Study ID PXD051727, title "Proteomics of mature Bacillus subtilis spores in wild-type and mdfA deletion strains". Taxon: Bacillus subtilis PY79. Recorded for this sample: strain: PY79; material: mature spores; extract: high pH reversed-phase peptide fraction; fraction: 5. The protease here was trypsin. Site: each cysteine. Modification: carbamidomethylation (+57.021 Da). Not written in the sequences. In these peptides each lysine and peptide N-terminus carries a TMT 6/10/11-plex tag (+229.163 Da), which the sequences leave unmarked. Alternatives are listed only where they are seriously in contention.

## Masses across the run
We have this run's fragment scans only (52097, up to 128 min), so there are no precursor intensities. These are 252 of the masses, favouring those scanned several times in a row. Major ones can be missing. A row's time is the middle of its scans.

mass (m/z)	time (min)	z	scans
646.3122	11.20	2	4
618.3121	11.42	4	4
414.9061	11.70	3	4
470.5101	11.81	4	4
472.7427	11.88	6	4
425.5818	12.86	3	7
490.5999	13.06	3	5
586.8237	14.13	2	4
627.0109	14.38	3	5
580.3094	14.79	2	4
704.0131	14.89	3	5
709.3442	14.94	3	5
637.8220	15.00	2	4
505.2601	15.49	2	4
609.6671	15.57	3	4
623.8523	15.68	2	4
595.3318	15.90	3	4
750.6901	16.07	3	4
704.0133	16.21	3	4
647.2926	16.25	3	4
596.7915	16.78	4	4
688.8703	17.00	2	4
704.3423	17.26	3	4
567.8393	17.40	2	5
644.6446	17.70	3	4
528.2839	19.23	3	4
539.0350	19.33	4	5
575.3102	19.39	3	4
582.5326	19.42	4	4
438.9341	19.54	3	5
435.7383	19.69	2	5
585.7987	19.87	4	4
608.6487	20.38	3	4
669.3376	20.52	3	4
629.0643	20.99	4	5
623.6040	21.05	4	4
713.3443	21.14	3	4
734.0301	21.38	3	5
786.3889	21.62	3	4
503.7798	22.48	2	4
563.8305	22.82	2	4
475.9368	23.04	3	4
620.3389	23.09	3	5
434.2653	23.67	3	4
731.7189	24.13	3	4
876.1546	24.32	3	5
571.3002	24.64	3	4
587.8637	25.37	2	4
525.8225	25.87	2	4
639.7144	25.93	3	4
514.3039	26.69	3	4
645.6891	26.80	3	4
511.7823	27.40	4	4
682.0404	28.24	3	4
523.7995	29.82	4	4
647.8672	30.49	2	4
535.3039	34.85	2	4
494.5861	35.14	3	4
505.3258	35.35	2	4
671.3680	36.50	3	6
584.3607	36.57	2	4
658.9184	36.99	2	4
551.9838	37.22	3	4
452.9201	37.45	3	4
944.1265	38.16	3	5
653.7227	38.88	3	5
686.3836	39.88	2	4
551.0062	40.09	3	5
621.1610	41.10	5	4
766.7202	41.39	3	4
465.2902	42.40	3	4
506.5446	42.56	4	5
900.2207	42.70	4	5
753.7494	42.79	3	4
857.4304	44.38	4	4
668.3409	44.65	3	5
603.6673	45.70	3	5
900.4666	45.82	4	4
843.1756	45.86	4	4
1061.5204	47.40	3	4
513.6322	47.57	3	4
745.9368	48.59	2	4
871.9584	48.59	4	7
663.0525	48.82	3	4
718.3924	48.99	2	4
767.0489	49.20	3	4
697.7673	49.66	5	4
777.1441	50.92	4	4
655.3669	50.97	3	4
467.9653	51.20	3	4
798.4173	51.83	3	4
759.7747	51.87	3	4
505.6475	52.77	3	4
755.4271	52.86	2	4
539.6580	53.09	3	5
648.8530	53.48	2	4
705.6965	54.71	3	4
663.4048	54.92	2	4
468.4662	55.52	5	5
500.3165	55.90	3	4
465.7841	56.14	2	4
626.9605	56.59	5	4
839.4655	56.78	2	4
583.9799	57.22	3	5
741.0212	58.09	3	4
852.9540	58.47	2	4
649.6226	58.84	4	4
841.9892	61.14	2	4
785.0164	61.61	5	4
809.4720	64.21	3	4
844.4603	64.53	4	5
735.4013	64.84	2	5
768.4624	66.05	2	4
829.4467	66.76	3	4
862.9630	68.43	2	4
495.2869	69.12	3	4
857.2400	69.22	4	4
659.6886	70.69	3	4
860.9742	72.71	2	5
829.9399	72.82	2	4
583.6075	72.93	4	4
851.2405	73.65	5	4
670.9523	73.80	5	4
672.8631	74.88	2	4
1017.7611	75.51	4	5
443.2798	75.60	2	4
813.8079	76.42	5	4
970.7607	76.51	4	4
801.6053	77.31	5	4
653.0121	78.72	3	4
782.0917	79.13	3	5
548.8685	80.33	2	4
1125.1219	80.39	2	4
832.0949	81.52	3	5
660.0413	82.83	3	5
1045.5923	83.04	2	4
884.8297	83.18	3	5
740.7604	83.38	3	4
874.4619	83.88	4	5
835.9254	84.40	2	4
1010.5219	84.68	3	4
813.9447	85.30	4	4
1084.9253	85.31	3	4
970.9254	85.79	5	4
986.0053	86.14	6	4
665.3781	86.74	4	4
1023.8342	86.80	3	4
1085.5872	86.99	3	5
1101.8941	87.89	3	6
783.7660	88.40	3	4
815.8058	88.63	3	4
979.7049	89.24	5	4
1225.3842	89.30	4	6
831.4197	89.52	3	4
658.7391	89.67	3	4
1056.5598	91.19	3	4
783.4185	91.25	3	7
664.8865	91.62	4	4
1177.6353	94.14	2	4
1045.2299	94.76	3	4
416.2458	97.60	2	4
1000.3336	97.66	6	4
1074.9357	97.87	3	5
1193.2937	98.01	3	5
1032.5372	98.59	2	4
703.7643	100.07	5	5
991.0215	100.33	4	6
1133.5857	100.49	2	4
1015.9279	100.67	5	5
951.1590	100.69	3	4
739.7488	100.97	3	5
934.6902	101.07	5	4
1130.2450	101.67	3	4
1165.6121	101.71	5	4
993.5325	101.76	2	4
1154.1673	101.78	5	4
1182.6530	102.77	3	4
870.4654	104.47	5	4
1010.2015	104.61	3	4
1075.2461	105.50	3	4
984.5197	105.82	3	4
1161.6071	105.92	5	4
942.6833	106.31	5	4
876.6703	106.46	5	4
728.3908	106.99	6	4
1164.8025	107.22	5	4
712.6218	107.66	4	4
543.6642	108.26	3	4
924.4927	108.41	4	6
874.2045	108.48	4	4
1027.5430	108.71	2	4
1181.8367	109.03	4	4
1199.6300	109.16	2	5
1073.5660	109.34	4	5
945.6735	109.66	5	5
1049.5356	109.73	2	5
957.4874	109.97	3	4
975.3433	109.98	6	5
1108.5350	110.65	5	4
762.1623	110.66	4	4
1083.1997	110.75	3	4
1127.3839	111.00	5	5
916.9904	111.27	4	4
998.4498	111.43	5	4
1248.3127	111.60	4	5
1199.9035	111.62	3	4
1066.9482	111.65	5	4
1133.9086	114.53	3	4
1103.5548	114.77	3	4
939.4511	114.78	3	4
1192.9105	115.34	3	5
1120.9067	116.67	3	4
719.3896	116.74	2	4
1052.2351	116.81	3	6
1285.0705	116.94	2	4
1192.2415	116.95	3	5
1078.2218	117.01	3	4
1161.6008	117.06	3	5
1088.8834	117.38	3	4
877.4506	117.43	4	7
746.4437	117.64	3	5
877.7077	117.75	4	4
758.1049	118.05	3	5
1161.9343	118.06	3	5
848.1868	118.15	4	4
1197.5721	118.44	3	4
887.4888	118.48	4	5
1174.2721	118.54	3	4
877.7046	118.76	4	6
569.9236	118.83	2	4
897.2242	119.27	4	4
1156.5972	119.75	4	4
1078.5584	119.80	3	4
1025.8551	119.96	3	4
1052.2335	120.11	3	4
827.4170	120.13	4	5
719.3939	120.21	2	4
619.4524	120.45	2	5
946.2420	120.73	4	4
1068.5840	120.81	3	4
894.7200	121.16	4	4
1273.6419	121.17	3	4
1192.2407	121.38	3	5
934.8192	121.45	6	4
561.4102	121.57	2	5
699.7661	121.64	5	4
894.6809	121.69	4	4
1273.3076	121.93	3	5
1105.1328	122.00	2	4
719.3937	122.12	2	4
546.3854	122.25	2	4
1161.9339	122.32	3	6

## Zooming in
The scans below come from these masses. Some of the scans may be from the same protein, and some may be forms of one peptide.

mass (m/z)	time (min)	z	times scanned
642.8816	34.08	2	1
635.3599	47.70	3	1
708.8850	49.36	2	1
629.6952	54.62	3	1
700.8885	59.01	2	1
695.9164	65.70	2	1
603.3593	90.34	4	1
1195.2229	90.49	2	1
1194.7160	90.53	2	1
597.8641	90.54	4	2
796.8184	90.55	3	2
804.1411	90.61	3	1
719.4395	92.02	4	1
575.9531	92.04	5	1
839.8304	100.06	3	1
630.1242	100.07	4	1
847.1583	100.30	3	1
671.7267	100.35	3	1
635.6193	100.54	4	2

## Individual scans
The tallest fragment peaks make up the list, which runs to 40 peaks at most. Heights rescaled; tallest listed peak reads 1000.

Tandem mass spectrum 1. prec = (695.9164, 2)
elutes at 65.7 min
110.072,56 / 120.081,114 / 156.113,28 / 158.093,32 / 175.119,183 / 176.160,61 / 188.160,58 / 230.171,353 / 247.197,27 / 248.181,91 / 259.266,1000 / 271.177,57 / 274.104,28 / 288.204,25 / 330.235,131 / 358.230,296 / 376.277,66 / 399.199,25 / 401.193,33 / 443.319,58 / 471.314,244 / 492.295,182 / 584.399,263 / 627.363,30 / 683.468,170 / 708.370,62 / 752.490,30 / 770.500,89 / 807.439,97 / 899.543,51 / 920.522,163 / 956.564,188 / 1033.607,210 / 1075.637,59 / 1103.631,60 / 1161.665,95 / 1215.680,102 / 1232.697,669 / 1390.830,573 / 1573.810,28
Call: QIIVSEGFIR (0.99)
Protein: Putative membrane protease YugP (yugP, O05248)
Fragment matches: y1 +R 175.12; y2 +I 288.20; y4 +GF 492.30; y6 +SE 708.37; y7 +V 807.44; y8 +I 920.52; y9 +I 1033.61; b1 +Q 358.23; b2 +I 471.31; b3 +I 584.40; b4 +V 683.47; b5 +S 770.50; b6 +E 899.54; b7 +G 956.56; b8 +F 1103.63; y1-NH3 158.09; y2-NH3 271.18; b5-H2O 752.49; a1 330.24; a2 443.32; a8 1075.64; precursor 1390.83; int(SEG) 274.10; imm. F 120.08; whole tag 230.17

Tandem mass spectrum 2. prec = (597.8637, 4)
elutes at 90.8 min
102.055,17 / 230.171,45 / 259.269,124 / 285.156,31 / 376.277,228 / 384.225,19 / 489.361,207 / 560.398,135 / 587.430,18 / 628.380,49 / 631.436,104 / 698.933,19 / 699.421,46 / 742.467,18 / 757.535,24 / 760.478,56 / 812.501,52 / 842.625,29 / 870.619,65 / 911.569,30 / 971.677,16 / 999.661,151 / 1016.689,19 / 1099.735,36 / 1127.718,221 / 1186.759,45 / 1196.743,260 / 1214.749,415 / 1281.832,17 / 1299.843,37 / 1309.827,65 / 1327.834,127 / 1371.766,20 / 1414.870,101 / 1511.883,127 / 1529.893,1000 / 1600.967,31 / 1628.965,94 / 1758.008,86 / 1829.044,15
Call: KIGIEQSLSDVEAALK (0.99)
Protein: UPF0180 protein YkuS (ykuS, O34783)
Fragment matches: y1 +K 376.28; y2 +L 489.36; y3 +A 560.40; y4 +A 631.44; y5 +E 760.48; b1 +K 587.43; b3 +IG 757.54; b4 +I 870.62; b5 +E 999.66; b6 +Q 1127.72; b7 +S 1214.75; b8 +L 1327.83; b9 +S 1414.87; b10 +D 1529.89; b11 +V 1628.97; b12 +E 1758.01; b13 +A 1829.04; y5-H2O 742.47; y11-H2O 1371.77; b7-H2O 1196.74; b8-H2O 1309.83; b9-H2O++ 698.93; b9-NH3++ 699.42; b10-H2O 1511.88; a4 842.63; a7 1186.76; a8 1299.84; a11 1600.97; imm. E 102.06; whole tag 230.17

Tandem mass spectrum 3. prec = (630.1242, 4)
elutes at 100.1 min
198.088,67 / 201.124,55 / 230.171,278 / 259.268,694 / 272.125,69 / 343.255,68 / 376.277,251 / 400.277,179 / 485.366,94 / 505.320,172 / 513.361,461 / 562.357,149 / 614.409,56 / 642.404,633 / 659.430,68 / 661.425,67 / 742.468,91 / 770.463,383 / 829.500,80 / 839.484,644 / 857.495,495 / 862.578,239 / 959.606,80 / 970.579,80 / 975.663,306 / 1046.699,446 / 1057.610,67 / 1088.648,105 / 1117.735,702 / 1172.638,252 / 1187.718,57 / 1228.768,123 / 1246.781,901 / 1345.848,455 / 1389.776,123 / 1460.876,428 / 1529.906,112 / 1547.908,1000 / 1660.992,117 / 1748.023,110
Call: IGIEQSLSDVEAALKEK (0.99)
Protein: UPF0180 protein YkuS (ykuS, O34783)
Fragment matches: y1 +K 376.28; y2 +E 505.32; y3 +K 862.58; y4 +L 975.66; y5 +A 1046.70; y6 +A 1117.74; y7 +E 1246.78; y8 +V 1345.85; y9 +D 1460.88; y10 +S 1547.91; y11 +L 1660.99; y12 +S 1748.02; b1 +I 343.26; b2 +G 400.28; b3 +I 513.36; b4 +E 642.40; b5 +Q 770.46; b6 +S 857.50; b7 +L 970.58; b8 +S 1057.61; b9 +D 1172.64; y7-H2O 1228.77; y10-H2O 1529.91; b6-H2O 839.48; a3 485.37; a4 614.41; a5 742.47; a6 829.50; int(SL) 201.12; int(EAA) 272.13; whole tag 230.17

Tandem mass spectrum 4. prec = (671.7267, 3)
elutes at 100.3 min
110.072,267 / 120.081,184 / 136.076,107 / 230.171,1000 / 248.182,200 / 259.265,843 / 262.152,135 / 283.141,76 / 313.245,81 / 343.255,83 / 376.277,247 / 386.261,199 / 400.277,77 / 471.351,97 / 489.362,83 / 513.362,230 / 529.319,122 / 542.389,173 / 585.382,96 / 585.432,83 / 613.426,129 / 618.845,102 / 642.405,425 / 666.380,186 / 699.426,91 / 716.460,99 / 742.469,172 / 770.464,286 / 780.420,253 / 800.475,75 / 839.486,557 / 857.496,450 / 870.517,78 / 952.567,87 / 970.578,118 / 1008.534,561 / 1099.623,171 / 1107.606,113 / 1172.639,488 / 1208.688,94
Call: unidentified

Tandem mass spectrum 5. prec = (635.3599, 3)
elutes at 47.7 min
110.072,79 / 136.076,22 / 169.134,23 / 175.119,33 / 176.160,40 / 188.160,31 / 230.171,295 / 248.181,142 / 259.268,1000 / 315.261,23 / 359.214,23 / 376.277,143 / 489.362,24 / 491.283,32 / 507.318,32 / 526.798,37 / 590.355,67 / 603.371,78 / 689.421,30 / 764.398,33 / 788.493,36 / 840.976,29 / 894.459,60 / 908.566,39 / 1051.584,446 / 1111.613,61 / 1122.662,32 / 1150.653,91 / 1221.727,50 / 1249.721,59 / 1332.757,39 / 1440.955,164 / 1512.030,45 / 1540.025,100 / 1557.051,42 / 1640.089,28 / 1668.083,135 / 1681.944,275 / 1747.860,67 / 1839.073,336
Call: EKGYDVVM(ox)MK isolated at M+1 (0.95)
Protein: UPF0180 protein YkuS (ykuS, O34783)
Fragment matches: y1 +K 376.28; y2 +M 507.32; b1 +E 359.21; b5 1051.58; b6 +V 1150.65; b7 +V 1249.72; b9++ +M(ox)M 764.40; y3-CH4SO 590.36; y4-CH4SO 689.42; y5-CH4SO 788.49; b8-CH4SO 1332.76; a6 1122.66; a7 1221.73; imm. Y 136.08; whole tag 230.17

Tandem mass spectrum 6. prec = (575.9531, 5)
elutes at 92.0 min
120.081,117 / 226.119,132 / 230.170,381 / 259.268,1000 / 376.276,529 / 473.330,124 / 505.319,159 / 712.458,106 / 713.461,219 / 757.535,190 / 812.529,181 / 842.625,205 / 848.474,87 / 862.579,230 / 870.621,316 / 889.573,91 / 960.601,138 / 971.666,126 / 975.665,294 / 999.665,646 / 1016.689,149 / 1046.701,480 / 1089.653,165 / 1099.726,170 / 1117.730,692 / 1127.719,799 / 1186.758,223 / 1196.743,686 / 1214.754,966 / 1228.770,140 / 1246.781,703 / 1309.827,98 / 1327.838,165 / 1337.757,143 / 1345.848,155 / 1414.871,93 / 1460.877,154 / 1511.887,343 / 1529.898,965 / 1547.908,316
Call: KIGIEQSLSDVEAALKEK isolated at M+1 (0.99)
Protein: UPF0180 protein YkuS (ykuS, O34783)
Fragment matches: y1 +K 376.28; y2 +E 505.32; y3 +K 862.58; y4 +L 975.67; y5 +A 1046.70; y6 +A 1117.73; y7 +E 1246.78; y8 +V 1345.85; y9 +D 1460.88; y10 +S 1547.91; b3 +KIG 757.54; b4 +I 870.62; b5 +E 999.67; b6 +Q 1127.72; b7 +S 1214.75; b8 +L 1327.84; b9 +S 1414.87; b10 +D 1529.90; y6-H2O 1099.73; y7-H2O 1228.77; b7-H2O 1196.74; b8-H2O 1309.83; b10-H2O 1511.89; a4 842.63; a5 971.67; a7 1186.76; whole tag 230.17

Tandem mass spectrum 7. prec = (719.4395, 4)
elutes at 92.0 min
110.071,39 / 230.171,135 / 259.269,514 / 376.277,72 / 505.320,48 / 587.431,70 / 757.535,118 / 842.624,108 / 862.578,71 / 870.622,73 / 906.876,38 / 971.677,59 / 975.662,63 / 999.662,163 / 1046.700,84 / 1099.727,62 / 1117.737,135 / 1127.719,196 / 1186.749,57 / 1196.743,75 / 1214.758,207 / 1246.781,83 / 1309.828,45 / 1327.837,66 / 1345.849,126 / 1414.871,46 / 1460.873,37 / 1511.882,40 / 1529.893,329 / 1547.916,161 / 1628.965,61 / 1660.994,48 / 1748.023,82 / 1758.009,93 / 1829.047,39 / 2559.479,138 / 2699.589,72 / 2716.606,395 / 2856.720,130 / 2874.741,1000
Compared with scan 3, the neutral mass is about 357.26 Da heavier. Shared peaks include scan 3's y5, y6, y7, y8, y9, y10, y11 and y12. Shifted by that mass: scan 3's b2 to 757.54 (b3 here), b3 to 870.62 (b4 here), b4 to 999.66 (b5 here), b5 to 1127.72 (b6 here), b6 to 1214.76 (b7 here).
Call: KIGIEQSLSDVEAALKEK (0.99)
Protein: UPF0180 protein YkuS (ykuS, O34783)
Fragment matches: y1 +K 376.28; y2 +E 505.32; y3 +K 862.58; y4 +L 975.66; y5 +A 1046.70; y6 +A 1117.74; y7 +E 1246.78; y8 +V 1345.85; y9 +D 1460.87; y10 +S 1547.92; y11 +L 1660.99; y12 +S 1748.02; b1 +K 587.43; b3 +IG 757.54; b4 +I 870.62; b5 +E 999.66; b6 +Q 1127.72; b7 +S 1214.76; b8 +L 1327.84; b9 +S 1414.87; b10 +D 1529.89; b11 +V 1628.97; b12 +E 1758.01; b13 +A 1829.05; y6-H2O 1099.73; b7-H2O 1196.74; b8-H2O 1309.83; b10-H2O 1511.88; a4 842.62; precursor 2874.74; whole tag 230.17

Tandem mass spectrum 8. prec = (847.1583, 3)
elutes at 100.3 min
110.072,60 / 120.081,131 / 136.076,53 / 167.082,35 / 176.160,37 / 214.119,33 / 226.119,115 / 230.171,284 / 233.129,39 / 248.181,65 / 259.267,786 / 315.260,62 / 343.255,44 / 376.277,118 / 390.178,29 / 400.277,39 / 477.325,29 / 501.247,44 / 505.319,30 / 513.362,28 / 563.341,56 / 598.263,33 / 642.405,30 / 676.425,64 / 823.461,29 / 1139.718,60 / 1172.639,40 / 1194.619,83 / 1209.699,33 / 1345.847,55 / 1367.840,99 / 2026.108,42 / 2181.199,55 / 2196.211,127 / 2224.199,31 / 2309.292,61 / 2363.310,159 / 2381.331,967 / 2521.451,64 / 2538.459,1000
Call: IGIEQSLSDVEAALKEK with a sodium ion in place of a proton (+21.982 Da); the site is not settled (0.40)
Protein: UPF0180 protein YkuS (ykuS, O34783), if the peptide is right
Fragment matches: y1 +K 376.28; y2 +E 505.32; y8 1367.84; b1 +I 343.26; b2 +G 400.28; b3 +I 513.36; b4 +E 642.41; b9 1172.64; a1 315.26; whole tag 230.17

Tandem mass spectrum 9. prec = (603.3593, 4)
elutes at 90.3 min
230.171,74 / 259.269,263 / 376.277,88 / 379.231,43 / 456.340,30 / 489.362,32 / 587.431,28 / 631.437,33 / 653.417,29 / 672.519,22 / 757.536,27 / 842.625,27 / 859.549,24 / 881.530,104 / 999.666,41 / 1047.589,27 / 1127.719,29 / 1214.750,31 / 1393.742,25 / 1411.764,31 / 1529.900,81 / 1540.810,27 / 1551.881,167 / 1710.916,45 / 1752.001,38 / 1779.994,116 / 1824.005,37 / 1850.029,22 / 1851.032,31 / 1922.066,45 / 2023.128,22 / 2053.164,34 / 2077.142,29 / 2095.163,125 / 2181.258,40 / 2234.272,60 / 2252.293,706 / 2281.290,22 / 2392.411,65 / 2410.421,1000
Compared with scan 2, this peptide measures about 21.98 Da heavier. Shared peaks include scan 2's b1, b3, b5, b6, b7, y1, y2 and y4. Shifted by that mass: scan 2's b10 to 1551.88, b12 to 1779.99, b13 to 1851.03.
Call: KIGIEQSLSDVEAALK and a sodium ion in place of a proton (+21.982 Da), position not fixed by the fragments (0.90)
Protein: UPF0180 protein YkuS (ykuS, O34783)
Fragment matches: y1 +K 376.28; y2 +L 489.36; y4 +AA 631.44; y6 +VE 859.55; y11 1411.76; y12 +E 1540.81; y14 +GI 1710.92; y15 +I 1824.01; b1 +K 587.43; b3 +IG 757.54; b5 +IE 999.67; b6 +Q 1127.72; b7 +S 1214.75; b10 +LSD(na) 1551.88; b12 +VE 1779.99; b13 +A 1851.03; b14 +A 1922.07; a2 672.52; a12 1752.00; precursor 2410.42; whole tag 230.17

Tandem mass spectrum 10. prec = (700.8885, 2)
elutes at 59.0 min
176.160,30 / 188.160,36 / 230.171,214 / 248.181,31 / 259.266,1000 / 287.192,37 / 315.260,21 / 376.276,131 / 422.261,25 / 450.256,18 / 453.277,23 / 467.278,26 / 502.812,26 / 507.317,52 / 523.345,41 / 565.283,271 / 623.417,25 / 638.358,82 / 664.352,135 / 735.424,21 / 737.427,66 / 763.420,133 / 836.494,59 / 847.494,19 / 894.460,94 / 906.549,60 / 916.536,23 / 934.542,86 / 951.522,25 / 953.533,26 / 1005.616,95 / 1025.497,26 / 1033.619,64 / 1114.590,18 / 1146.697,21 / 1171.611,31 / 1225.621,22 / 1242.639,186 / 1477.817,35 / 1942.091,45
Call: GYDVVMMK (0.99)
Protein: UPF0180 protein YkuS (ykuS, O34783)
Fragment matches: y1 +K 376.28; y2 +M 507.32; y3 +M 638.36; y4 +V 737.43; y5 +V 836.49; y6 +D 951.52; y7 +Y 1114.59; b1 +G 287.19; b2 +Y 450.26; b3 +D 565.28; b4 +V 664.35; b5 +V 763.42; b6 +M 894.46; b7 +M 1025.50; a2 422.26; a5 735.42; whole tag 230.17

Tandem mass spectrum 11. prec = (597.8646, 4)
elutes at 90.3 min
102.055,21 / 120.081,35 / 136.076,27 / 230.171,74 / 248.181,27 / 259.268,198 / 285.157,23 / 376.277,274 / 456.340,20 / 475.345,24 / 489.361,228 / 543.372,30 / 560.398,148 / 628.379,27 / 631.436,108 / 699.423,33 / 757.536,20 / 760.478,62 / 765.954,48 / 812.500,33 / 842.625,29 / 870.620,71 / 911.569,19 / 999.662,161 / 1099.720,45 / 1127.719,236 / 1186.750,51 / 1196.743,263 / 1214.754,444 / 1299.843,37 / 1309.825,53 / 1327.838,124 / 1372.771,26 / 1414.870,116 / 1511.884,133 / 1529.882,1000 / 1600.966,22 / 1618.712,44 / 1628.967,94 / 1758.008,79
The same precursor as scan 2. The peaks in common include scan 2's b9, b11, b12, y1, y2, y3, y4 and y5.
Call: KIGIEQSLSDVEAALK (0.99)
Protein: UPF0180 protein YkuS (ykuS, O34783)
Fragment matches: y1 +K 376.28; y2 +L 489.36; y3 +A 560.40; y4 +A 631.44; y5 +E 760.48; b3 +KIG 757.54; b4 +I 870.62; b5 +E 999.66; b6 +Q 1127.72; b7 +S 1214.75; b8 +L 1327.84; b9 +S 1414.87; b11 +DV 1628.97; b12 +E 1758.01; y3-NH3 543.37; b7-H2O 1196.74; b8-H2O 1309.83; b9-NH3++ 699.42; b10-H2O 1511.88; a4 842.63; a6 1099.72; a8 1299.84; a11 1600.97; imm. E 102.06; whole tag 230.17

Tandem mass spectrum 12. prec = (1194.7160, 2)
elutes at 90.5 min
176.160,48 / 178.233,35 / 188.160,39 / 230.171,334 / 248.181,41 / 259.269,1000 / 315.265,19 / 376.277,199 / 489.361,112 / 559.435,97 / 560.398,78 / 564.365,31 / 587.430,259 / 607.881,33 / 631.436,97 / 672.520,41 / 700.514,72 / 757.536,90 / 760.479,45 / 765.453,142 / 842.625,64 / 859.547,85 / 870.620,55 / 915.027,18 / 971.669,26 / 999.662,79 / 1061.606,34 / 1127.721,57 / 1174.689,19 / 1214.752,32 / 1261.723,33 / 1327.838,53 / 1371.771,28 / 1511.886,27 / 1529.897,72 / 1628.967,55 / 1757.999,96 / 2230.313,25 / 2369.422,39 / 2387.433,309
Same neutral mass as scan 2, at another charge and at about the same time. Recurring here: that scan's b10, b11, b12, y1, y2, y3, y4 and y5.
Call: KIGIEQSLSDVEAALK (0.99)
Protein: UPF0180 protein YkuS (ykuS, O34783)
Fragment matches: y1 +K 376.28; y2 +L 489.36; y3 +A 560.40; y4 +A 631.44; y5 +E 760.48; y6 +V 859.55; y8 +SD 1061.61; y9 +L 1174.69; y10 +S 1261.72; b1 +K 587.43; b2 +I 700.51; b3 +G 757.54; b4 +I 870.62; b5 +E 999.66; b6 +Q 1127.72; b7 +S 1214.75; b8 +L 1327.84; b10 +SD 1529.90; b10++ 765.45; b11 +V 1628.97; b12 +E 1758.00; b13++ +A 915.03; y11-H2O 1371.77; b10-H2O 1511.89; a1 559.44; a2 672.52; a4 842.63; a5 971.67; whole tag 230.17

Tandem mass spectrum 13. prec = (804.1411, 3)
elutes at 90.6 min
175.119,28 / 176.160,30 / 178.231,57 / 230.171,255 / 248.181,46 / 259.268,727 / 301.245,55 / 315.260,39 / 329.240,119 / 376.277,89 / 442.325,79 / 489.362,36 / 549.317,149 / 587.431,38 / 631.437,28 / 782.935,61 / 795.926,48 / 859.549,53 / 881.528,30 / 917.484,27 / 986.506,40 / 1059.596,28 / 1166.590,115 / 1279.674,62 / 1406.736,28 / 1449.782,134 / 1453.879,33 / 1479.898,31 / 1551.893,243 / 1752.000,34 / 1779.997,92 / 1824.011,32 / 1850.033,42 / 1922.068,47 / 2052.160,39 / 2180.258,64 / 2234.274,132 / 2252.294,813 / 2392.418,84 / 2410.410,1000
Call: KIGIEQSLSDVEAALK with a sodium ion in place of a proton (+21.982 Da); the site is not settled (0.40)
Protein: UPF0180 protein YkuS (ykuS, O34783), if the peptide is right
Fragment matches: y1 +K 376.28; y2 +L 489.36; y4 +AA 631.44; y6 +VE 859.55; y15 1824.01; b1 +K 587.43; b10 1551.89; b12 +VE 1780.00; b14 +AA 1922.07; a12 1752.00; precursor 2410.41; whole tag 230.17

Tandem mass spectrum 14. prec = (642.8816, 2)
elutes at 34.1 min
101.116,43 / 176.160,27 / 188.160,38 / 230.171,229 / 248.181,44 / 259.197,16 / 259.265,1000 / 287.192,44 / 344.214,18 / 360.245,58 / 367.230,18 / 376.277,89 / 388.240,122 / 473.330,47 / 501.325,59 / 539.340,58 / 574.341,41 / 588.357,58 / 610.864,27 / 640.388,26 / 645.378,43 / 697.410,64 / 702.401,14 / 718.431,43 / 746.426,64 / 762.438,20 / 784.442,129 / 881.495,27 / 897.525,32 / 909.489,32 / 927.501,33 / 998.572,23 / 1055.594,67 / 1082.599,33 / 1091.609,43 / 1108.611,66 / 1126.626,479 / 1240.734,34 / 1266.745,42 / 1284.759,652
Call: GTISGTYK (0.99)
Protein: Uncharacterized protein YhaP (yhaP, O07523)
Fragment matches: y1 +K 376.28; y2 +Y 539.34; y3 +T 640.39; y4 +G 697.41; y5 +S 784.44; y6 +I 897.53; y7 +T 998.57; b1 +G 287.19; b2 +T 388.24; b3 +I 501.33; b4 +S 588.36; b5 +G 645.38; b6 +T 746.43; b7 +Y 909.49; a1 259.20; a2 360.25; a3 473.33; a6 718.43; a7 881.50; precursor 1284.76; whole tag 230.17

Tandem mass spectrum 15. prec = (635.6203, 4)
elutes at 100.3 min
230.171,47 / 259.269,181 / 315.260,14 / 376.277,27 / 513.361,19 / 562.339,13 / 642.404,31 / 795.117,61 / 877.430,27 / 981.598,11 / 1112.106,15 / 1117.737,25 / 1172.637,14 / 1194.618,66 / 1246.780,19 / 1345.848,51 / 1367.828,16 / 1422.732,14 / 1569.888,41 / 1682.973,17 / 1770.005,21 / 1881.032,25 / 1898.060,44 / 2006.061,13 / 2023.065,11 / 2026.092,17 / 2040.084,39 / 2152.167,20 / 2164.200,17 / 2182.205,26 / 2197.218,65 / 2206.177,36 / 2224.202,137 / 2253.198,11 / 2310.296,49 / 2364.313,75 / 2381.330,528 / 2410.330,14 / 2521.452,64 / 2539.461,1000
Against scan 3, this peptide measures about 21.98 Da heavier. Shared peaks include that scan's b3, b4, y1, y6, y7 and y8. Moved by the same mass: that scan's b9 to 1194.62, y10 to 1569.89, y11 to 1682.97, y12 to 1770.01.
Call: IGIEQSLSDVEAALKEK and a sodium ion in place of a proton (+21.982 Da), position not fixed by the fragments (0.90)
Protein: UPF0180 protein YkuS (ykuS, O34783)
Fragment matches: y1 +K 376.28; y6 1117.74; y7 +E 1246.78; y8 +V 1345.85; y10 +SD(na) 1569.89; y11 +L 1682.97; y12 +S 1770.01; y13 +Q 1898.06; y16 +GIE 2197.22; b3 +IGI 513.36; b4 +E 642.40; b9 1194.62; b11 +VE 1422.73; b16 2164.20; y13-NH3 1881.03; a1 315.26; precursor 2539.46; whole tag 230.17

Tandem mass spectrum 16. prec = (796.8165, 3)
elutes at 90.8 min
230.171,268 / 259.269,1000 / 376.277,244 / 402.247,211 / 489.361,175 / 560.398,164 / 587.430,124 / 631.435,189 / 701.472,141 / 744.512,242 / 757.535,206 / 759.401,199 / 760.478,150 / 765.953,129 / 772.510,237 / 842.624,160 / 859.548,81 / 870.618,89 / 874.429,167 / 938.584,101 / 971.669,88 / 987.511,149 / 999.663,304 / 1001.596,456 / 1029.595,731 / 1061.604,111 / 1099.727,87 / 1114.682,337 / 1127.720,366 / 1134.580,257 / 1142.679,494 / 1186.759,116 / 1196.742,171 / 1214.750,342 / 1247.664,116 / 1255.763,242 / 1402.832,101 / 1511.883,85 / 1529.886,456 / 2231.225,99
Same neutral mass as scan 11, at another charge. Shared peaks include that scan's b5, b6, b7, y1, y2, y3, y4 and y5.
Call: KIGIEQSLSDVEAALK (0.99)
Protein: UPF0180 protein YkuS (ykuS, O34783)
Fragment matches: y1 +K 376.28; y2 +L 489.36; y3 +A 560.40; y4 +A 631.44; y5 +E 760.48; y6 +V 859.55; y8 +SD 1061.60; b1 +K 587.43; b3 +IG 757.54; b4 +I 870.62; b5 +E 999.66; b6 +Q 1127.72; b7 +S 1214.75; b10 +LSD 1529.89; b7-H2O 1196.74; b10-H2O 1511.88; a4 842.62; a5 971.67; a6 1099.73; a7 1186.76; whole tag 230.17
Likely also present: KNAPCLIFIDEIDAVGR/3 at m/z 797.12, with y4 402.25; b2 701.47; y7 759.40; b3 772.51; y8 874.43; y9 987.51; b5 1029.60; y10 1134.58; b6 1142.68; y11 1247.66; b7 1255.76; b8 1402.83

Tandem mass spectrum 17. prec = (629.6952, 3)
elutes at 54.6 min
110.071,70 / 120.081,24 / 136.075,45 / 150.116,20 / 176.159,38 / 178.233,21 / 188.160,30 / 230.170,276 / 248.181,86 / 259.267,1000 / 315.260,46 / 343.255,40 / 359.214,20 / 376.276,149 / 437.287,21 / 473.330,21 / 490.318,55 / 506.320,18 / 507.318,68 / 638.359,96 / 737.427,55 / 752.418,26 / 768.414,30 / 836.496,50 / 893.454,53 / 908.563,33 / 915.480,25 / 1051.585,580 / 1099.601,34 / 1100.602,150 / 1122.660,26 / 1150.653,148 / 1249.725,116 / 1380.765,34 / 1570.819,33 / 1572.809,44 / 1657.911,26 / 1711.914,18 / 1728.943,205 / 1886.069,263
Compared with scan 10, the neutral mass is about 486.30 Da heavier. Recurring here: that scan's y1, y2, y3, y4 and y5. Shifted by that mass: that scan's b3 to 1051.59 (b5 here), b4 to 1150.65 (b6 here), b5 to 1249.73 (b7 here), b6 to 1380.77 (b8 here).
Call: EKGYDVVMMK (0.99)
Protein: UPF0180 protein YkuS (ykuS, O34783)
Fragment matches: y1 +K 376.28; y2 +M 507.32; y3 +M 638.36; y4 +V 737.43; y5 +V 836.50; b1 +E 359.21; b5 1051.59; b6 +V 1150.65; b7 +V 1249.73; b8 +M 1380.77; a6 1122.66; imm. Y 136.08; whole tag 230.17

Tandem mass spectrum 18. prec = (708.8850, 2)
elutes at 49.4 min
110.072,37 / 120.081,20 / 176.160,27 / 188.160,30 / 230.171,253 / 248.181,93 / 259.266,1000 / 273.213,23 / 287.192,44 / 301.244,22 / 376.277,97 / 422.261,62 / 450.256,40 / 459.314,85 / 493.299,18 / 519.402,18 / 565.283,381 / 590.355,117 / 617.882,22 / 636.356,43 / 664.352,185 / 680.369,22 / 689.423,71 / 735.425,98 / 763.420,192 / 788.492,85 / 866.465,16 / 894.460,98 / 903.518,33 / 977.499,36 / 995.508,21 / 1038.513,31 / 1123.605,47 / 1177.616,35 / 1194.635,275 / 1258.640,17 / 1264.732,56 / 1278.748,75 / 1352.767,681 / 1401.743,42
Compared with scan 10, the neutral mass is about 15.99 Da heavier. Recurring here: that scan's b1, b2, b3, b4, b5, b6 and y1.
Call: GYDVVMM(ox)K (0.95)
Protein: UPF0180 protein YkuS (ykuS, O34783)
Fragment matches: y1 +K 376.28; b1 +G 287.19; b2 +Y 450.26; b3 +D 565.28; b4 +V 664.35; b5 +V 763.42; b6 +M 894.46; y2-CH4SO 459.31; y3-CH4SO 590.36; y4-CH4SO 689.42; y5-CH4SO 788.49; y6-CH4SO 903.52; b7-CH4SO 977.50; a2 422.26; a4 636.36; a5 735.43; a6 866.47; whole tag 230.17

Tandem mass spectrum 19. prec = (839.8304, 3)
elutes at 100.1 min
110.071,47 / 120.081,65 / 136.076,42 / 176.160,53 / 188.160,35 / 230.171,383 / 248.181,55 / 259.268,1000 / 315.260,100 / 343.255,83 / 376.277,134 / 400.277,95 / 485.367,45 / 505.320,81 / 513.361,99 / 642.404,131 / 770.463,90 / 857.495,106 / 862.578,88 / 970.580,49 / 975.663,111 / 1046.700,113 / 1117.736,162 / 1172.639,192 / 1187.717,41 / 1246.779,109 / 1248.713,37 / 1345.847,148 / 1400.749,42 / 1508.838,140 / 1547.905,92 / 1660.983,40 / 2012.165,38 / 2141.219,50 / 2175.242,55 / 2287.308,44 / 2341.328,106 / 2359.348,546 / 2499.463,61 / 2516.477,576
Same neutral mass as scan 3, at another charge and at about the same time. Recurring here: that scan's y3, y4, y5, y6, y7, y8, y10 and y11.
Call: IGIEQSLSDVEAALKEK (0.99)
Protein: UPF0180 protein YkuS (ykuS, O34783)
Fragment matches: y1 +K 376.28; y2 +E 505.32; y3 +K 862.58; y4 +L 975.66; y5 +A 1046.70; y6 +A 1117.74; y7 +E 1246.78; y8 +V 1345.85; y10 +SD 1547.91; y11 +L 1660.98; y16 2175.24; b1 +I 343.26; b2 +G 400.28; b3 +I 513.36; b4 +E 642.40; b5 +Q 770.46; b6 +S 857.50; b7 +L 970.58; b9 +SD 1172.64; b11 +VE 1400.75; a1 315.26; a3 485.37; whole tag 230.17

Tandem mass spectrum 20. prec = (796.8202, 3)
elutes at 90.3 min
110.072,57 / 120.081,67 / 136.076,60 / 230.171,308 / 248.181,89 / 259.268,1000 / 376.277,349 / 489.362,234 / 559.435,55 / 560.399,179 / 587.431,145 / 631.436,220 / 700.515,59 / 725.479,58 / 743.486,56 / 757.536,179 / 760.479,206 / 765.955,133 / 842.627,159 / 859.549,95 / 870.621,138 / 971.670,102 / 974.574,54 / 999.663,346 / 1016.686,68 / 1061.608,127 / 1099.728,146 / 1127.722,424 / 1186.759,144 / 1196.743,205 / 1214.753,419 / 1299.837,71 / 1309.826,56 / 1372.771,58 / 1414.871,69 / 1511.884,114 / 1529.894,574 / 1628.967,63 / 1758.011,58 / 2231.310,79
Same neutral mass as scan 11, in a different charge state and at about the same time. The peaks in common include scan 11's b9, b11, b12, y1, y2, y3, y4 and y5.
Call: KIGIEQSLSDVEAALK (0.90)
Protein: UPF0180 protein YkuS (ykuS, O34783)
Fragment matches: y1 +K 376.28; y2 +L 489.36; y3 +A 560.40; y4 +A 631.44; y5 +E 760.48; y6 +V 859.55; y7 +D 974.57; y8 +S 1061.61; b1 +K 587.43; b2 +I 700.52; b3 +G 757.54; b4 +I 870.62; b5 +E 999.66; b6 +Q 1127.72; b7 +S 1214.75; b9 +LS 1414.87; b10 +D 1529.89; b11 +V 1628.97; b12 +E 1758.01; b7-H2O 1196.74; b8-H2O 1309.83; b10-H2O 1511.88; a1 559.44; a4 842.63; a5 971.67; a6 1099.73; a7 1186.76; whole tag 230.17

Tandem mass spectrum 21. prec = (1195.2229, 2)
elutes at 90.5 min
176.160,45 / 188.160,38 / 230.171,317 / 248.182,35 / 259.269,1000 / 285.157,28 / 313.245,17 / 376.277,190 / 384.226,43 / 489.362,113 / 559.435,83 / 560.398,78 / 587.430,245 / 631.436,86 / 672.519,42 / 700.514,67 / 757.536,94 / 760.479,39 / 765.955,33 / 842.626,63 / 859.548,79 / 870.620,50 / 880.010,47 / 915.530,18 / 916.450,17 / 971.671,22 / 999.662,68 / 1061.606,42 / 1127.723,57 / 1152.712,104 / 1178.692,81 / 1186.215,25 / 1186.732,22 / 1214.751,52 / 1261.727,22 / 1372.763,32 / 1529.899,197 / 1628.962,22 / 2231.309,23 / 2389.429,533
Call: KIGIEQSLSDVEAALK isolated at M+1 (0.99)
Protein: UPF0180 protein YkuS (ykuS, O34783)
Fragment matches: y1 +K 376.28; y2 +L 489.36; y3 +A 560.40; y4 +A 631.44; y5 +E 760.48; y6 +V 859.55; y8 +SD 1061.61; y10 +SL 1261.73; b1 +K 587.43; b2 +I 700.51; b3 +G 757.54; b4 +I 870.62; b5 +E 999.66; b6 +Q 1127.72; b7 +S 1214.75; b10 +LSD 1529.90; b11 +V 1628.96; y11-NH3 1372.76; a1 559.44; a2 672.52; a4 842.63; a5 971.67; precursor-NH3++ 1186.22; whole tag 230.17

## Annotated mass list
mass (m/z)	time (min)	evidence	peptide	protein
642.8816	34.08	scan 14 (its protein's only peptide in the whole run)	GTISGTYK	yhaP (rests on one peptide)
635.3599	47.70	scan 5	EKGYDVVM(ox)MK isolated at M+1	ykuS
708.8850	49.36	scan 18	GYDVVMM(ox)K	ykuS
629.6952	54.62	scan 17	EKGYDVVMMK	ykuS
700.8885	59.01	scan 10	GYDVVMMK	ykuS
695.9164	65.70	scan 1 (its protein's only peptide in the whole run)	QIIVSEGFIR	yugP (rests on one peptide)
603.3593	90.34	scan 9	KIGIEQSLSDVEAALK and a sodium ion in place of a proton (+21.982 Da), position not fixed by the fragments	ykuS
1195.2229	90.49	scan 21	KIGIEQSLSDVEAALK isolated at M+1	ykuS
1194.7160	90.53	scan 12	KIGIEQSLSDVEAALK	ykuS
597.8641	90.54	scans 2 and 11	KIGIEQSLSDVEAALK	ykuS
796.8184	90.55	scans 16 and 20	KIGIEQSLSDVEAALK	ykuS
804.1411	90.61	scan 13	KIGIEQSLSDVEAALK with a sodium ion in place of a proton (+21.982 Da); the site is not settled (only a guess)	ykuS, if the peptide is right
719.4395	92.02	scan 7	KIGIEQSLSDVEAALKEK	ykuS
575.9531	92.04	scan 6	KIGIEQSLSDVEAALKEK isolated at M+1	ykuS
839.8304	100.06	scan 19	IGIEQSLSDVEAALKEK	ykuS
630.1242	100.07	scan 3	IGIEQSLSDVEAALKEK	ykuS
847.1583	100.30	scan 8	IGIEQSLSDVEAALKEK with a sodium ion in place of a proton (+21.982 Da); the site is not settled (only a guess)	ykuS, if the peptide is right
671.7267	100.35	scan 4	unknown	-
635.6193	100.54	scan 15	IGIEQSLSDVEAALKEK with a sodium ion in place of a proton (+21.982 Da); the site is not settled	ykuS

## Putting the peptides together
- Scans 2, 3, 5, 6, 7, 9, 10, 11, 12, 15, 16, 17, 18, 19, 20 and 21: 5 peptides of UPF0180 protein YkuS (ykuS, O34783). These scans cover residues 4-29 of its 81 residues. Scans 8 and 13 may belong here too.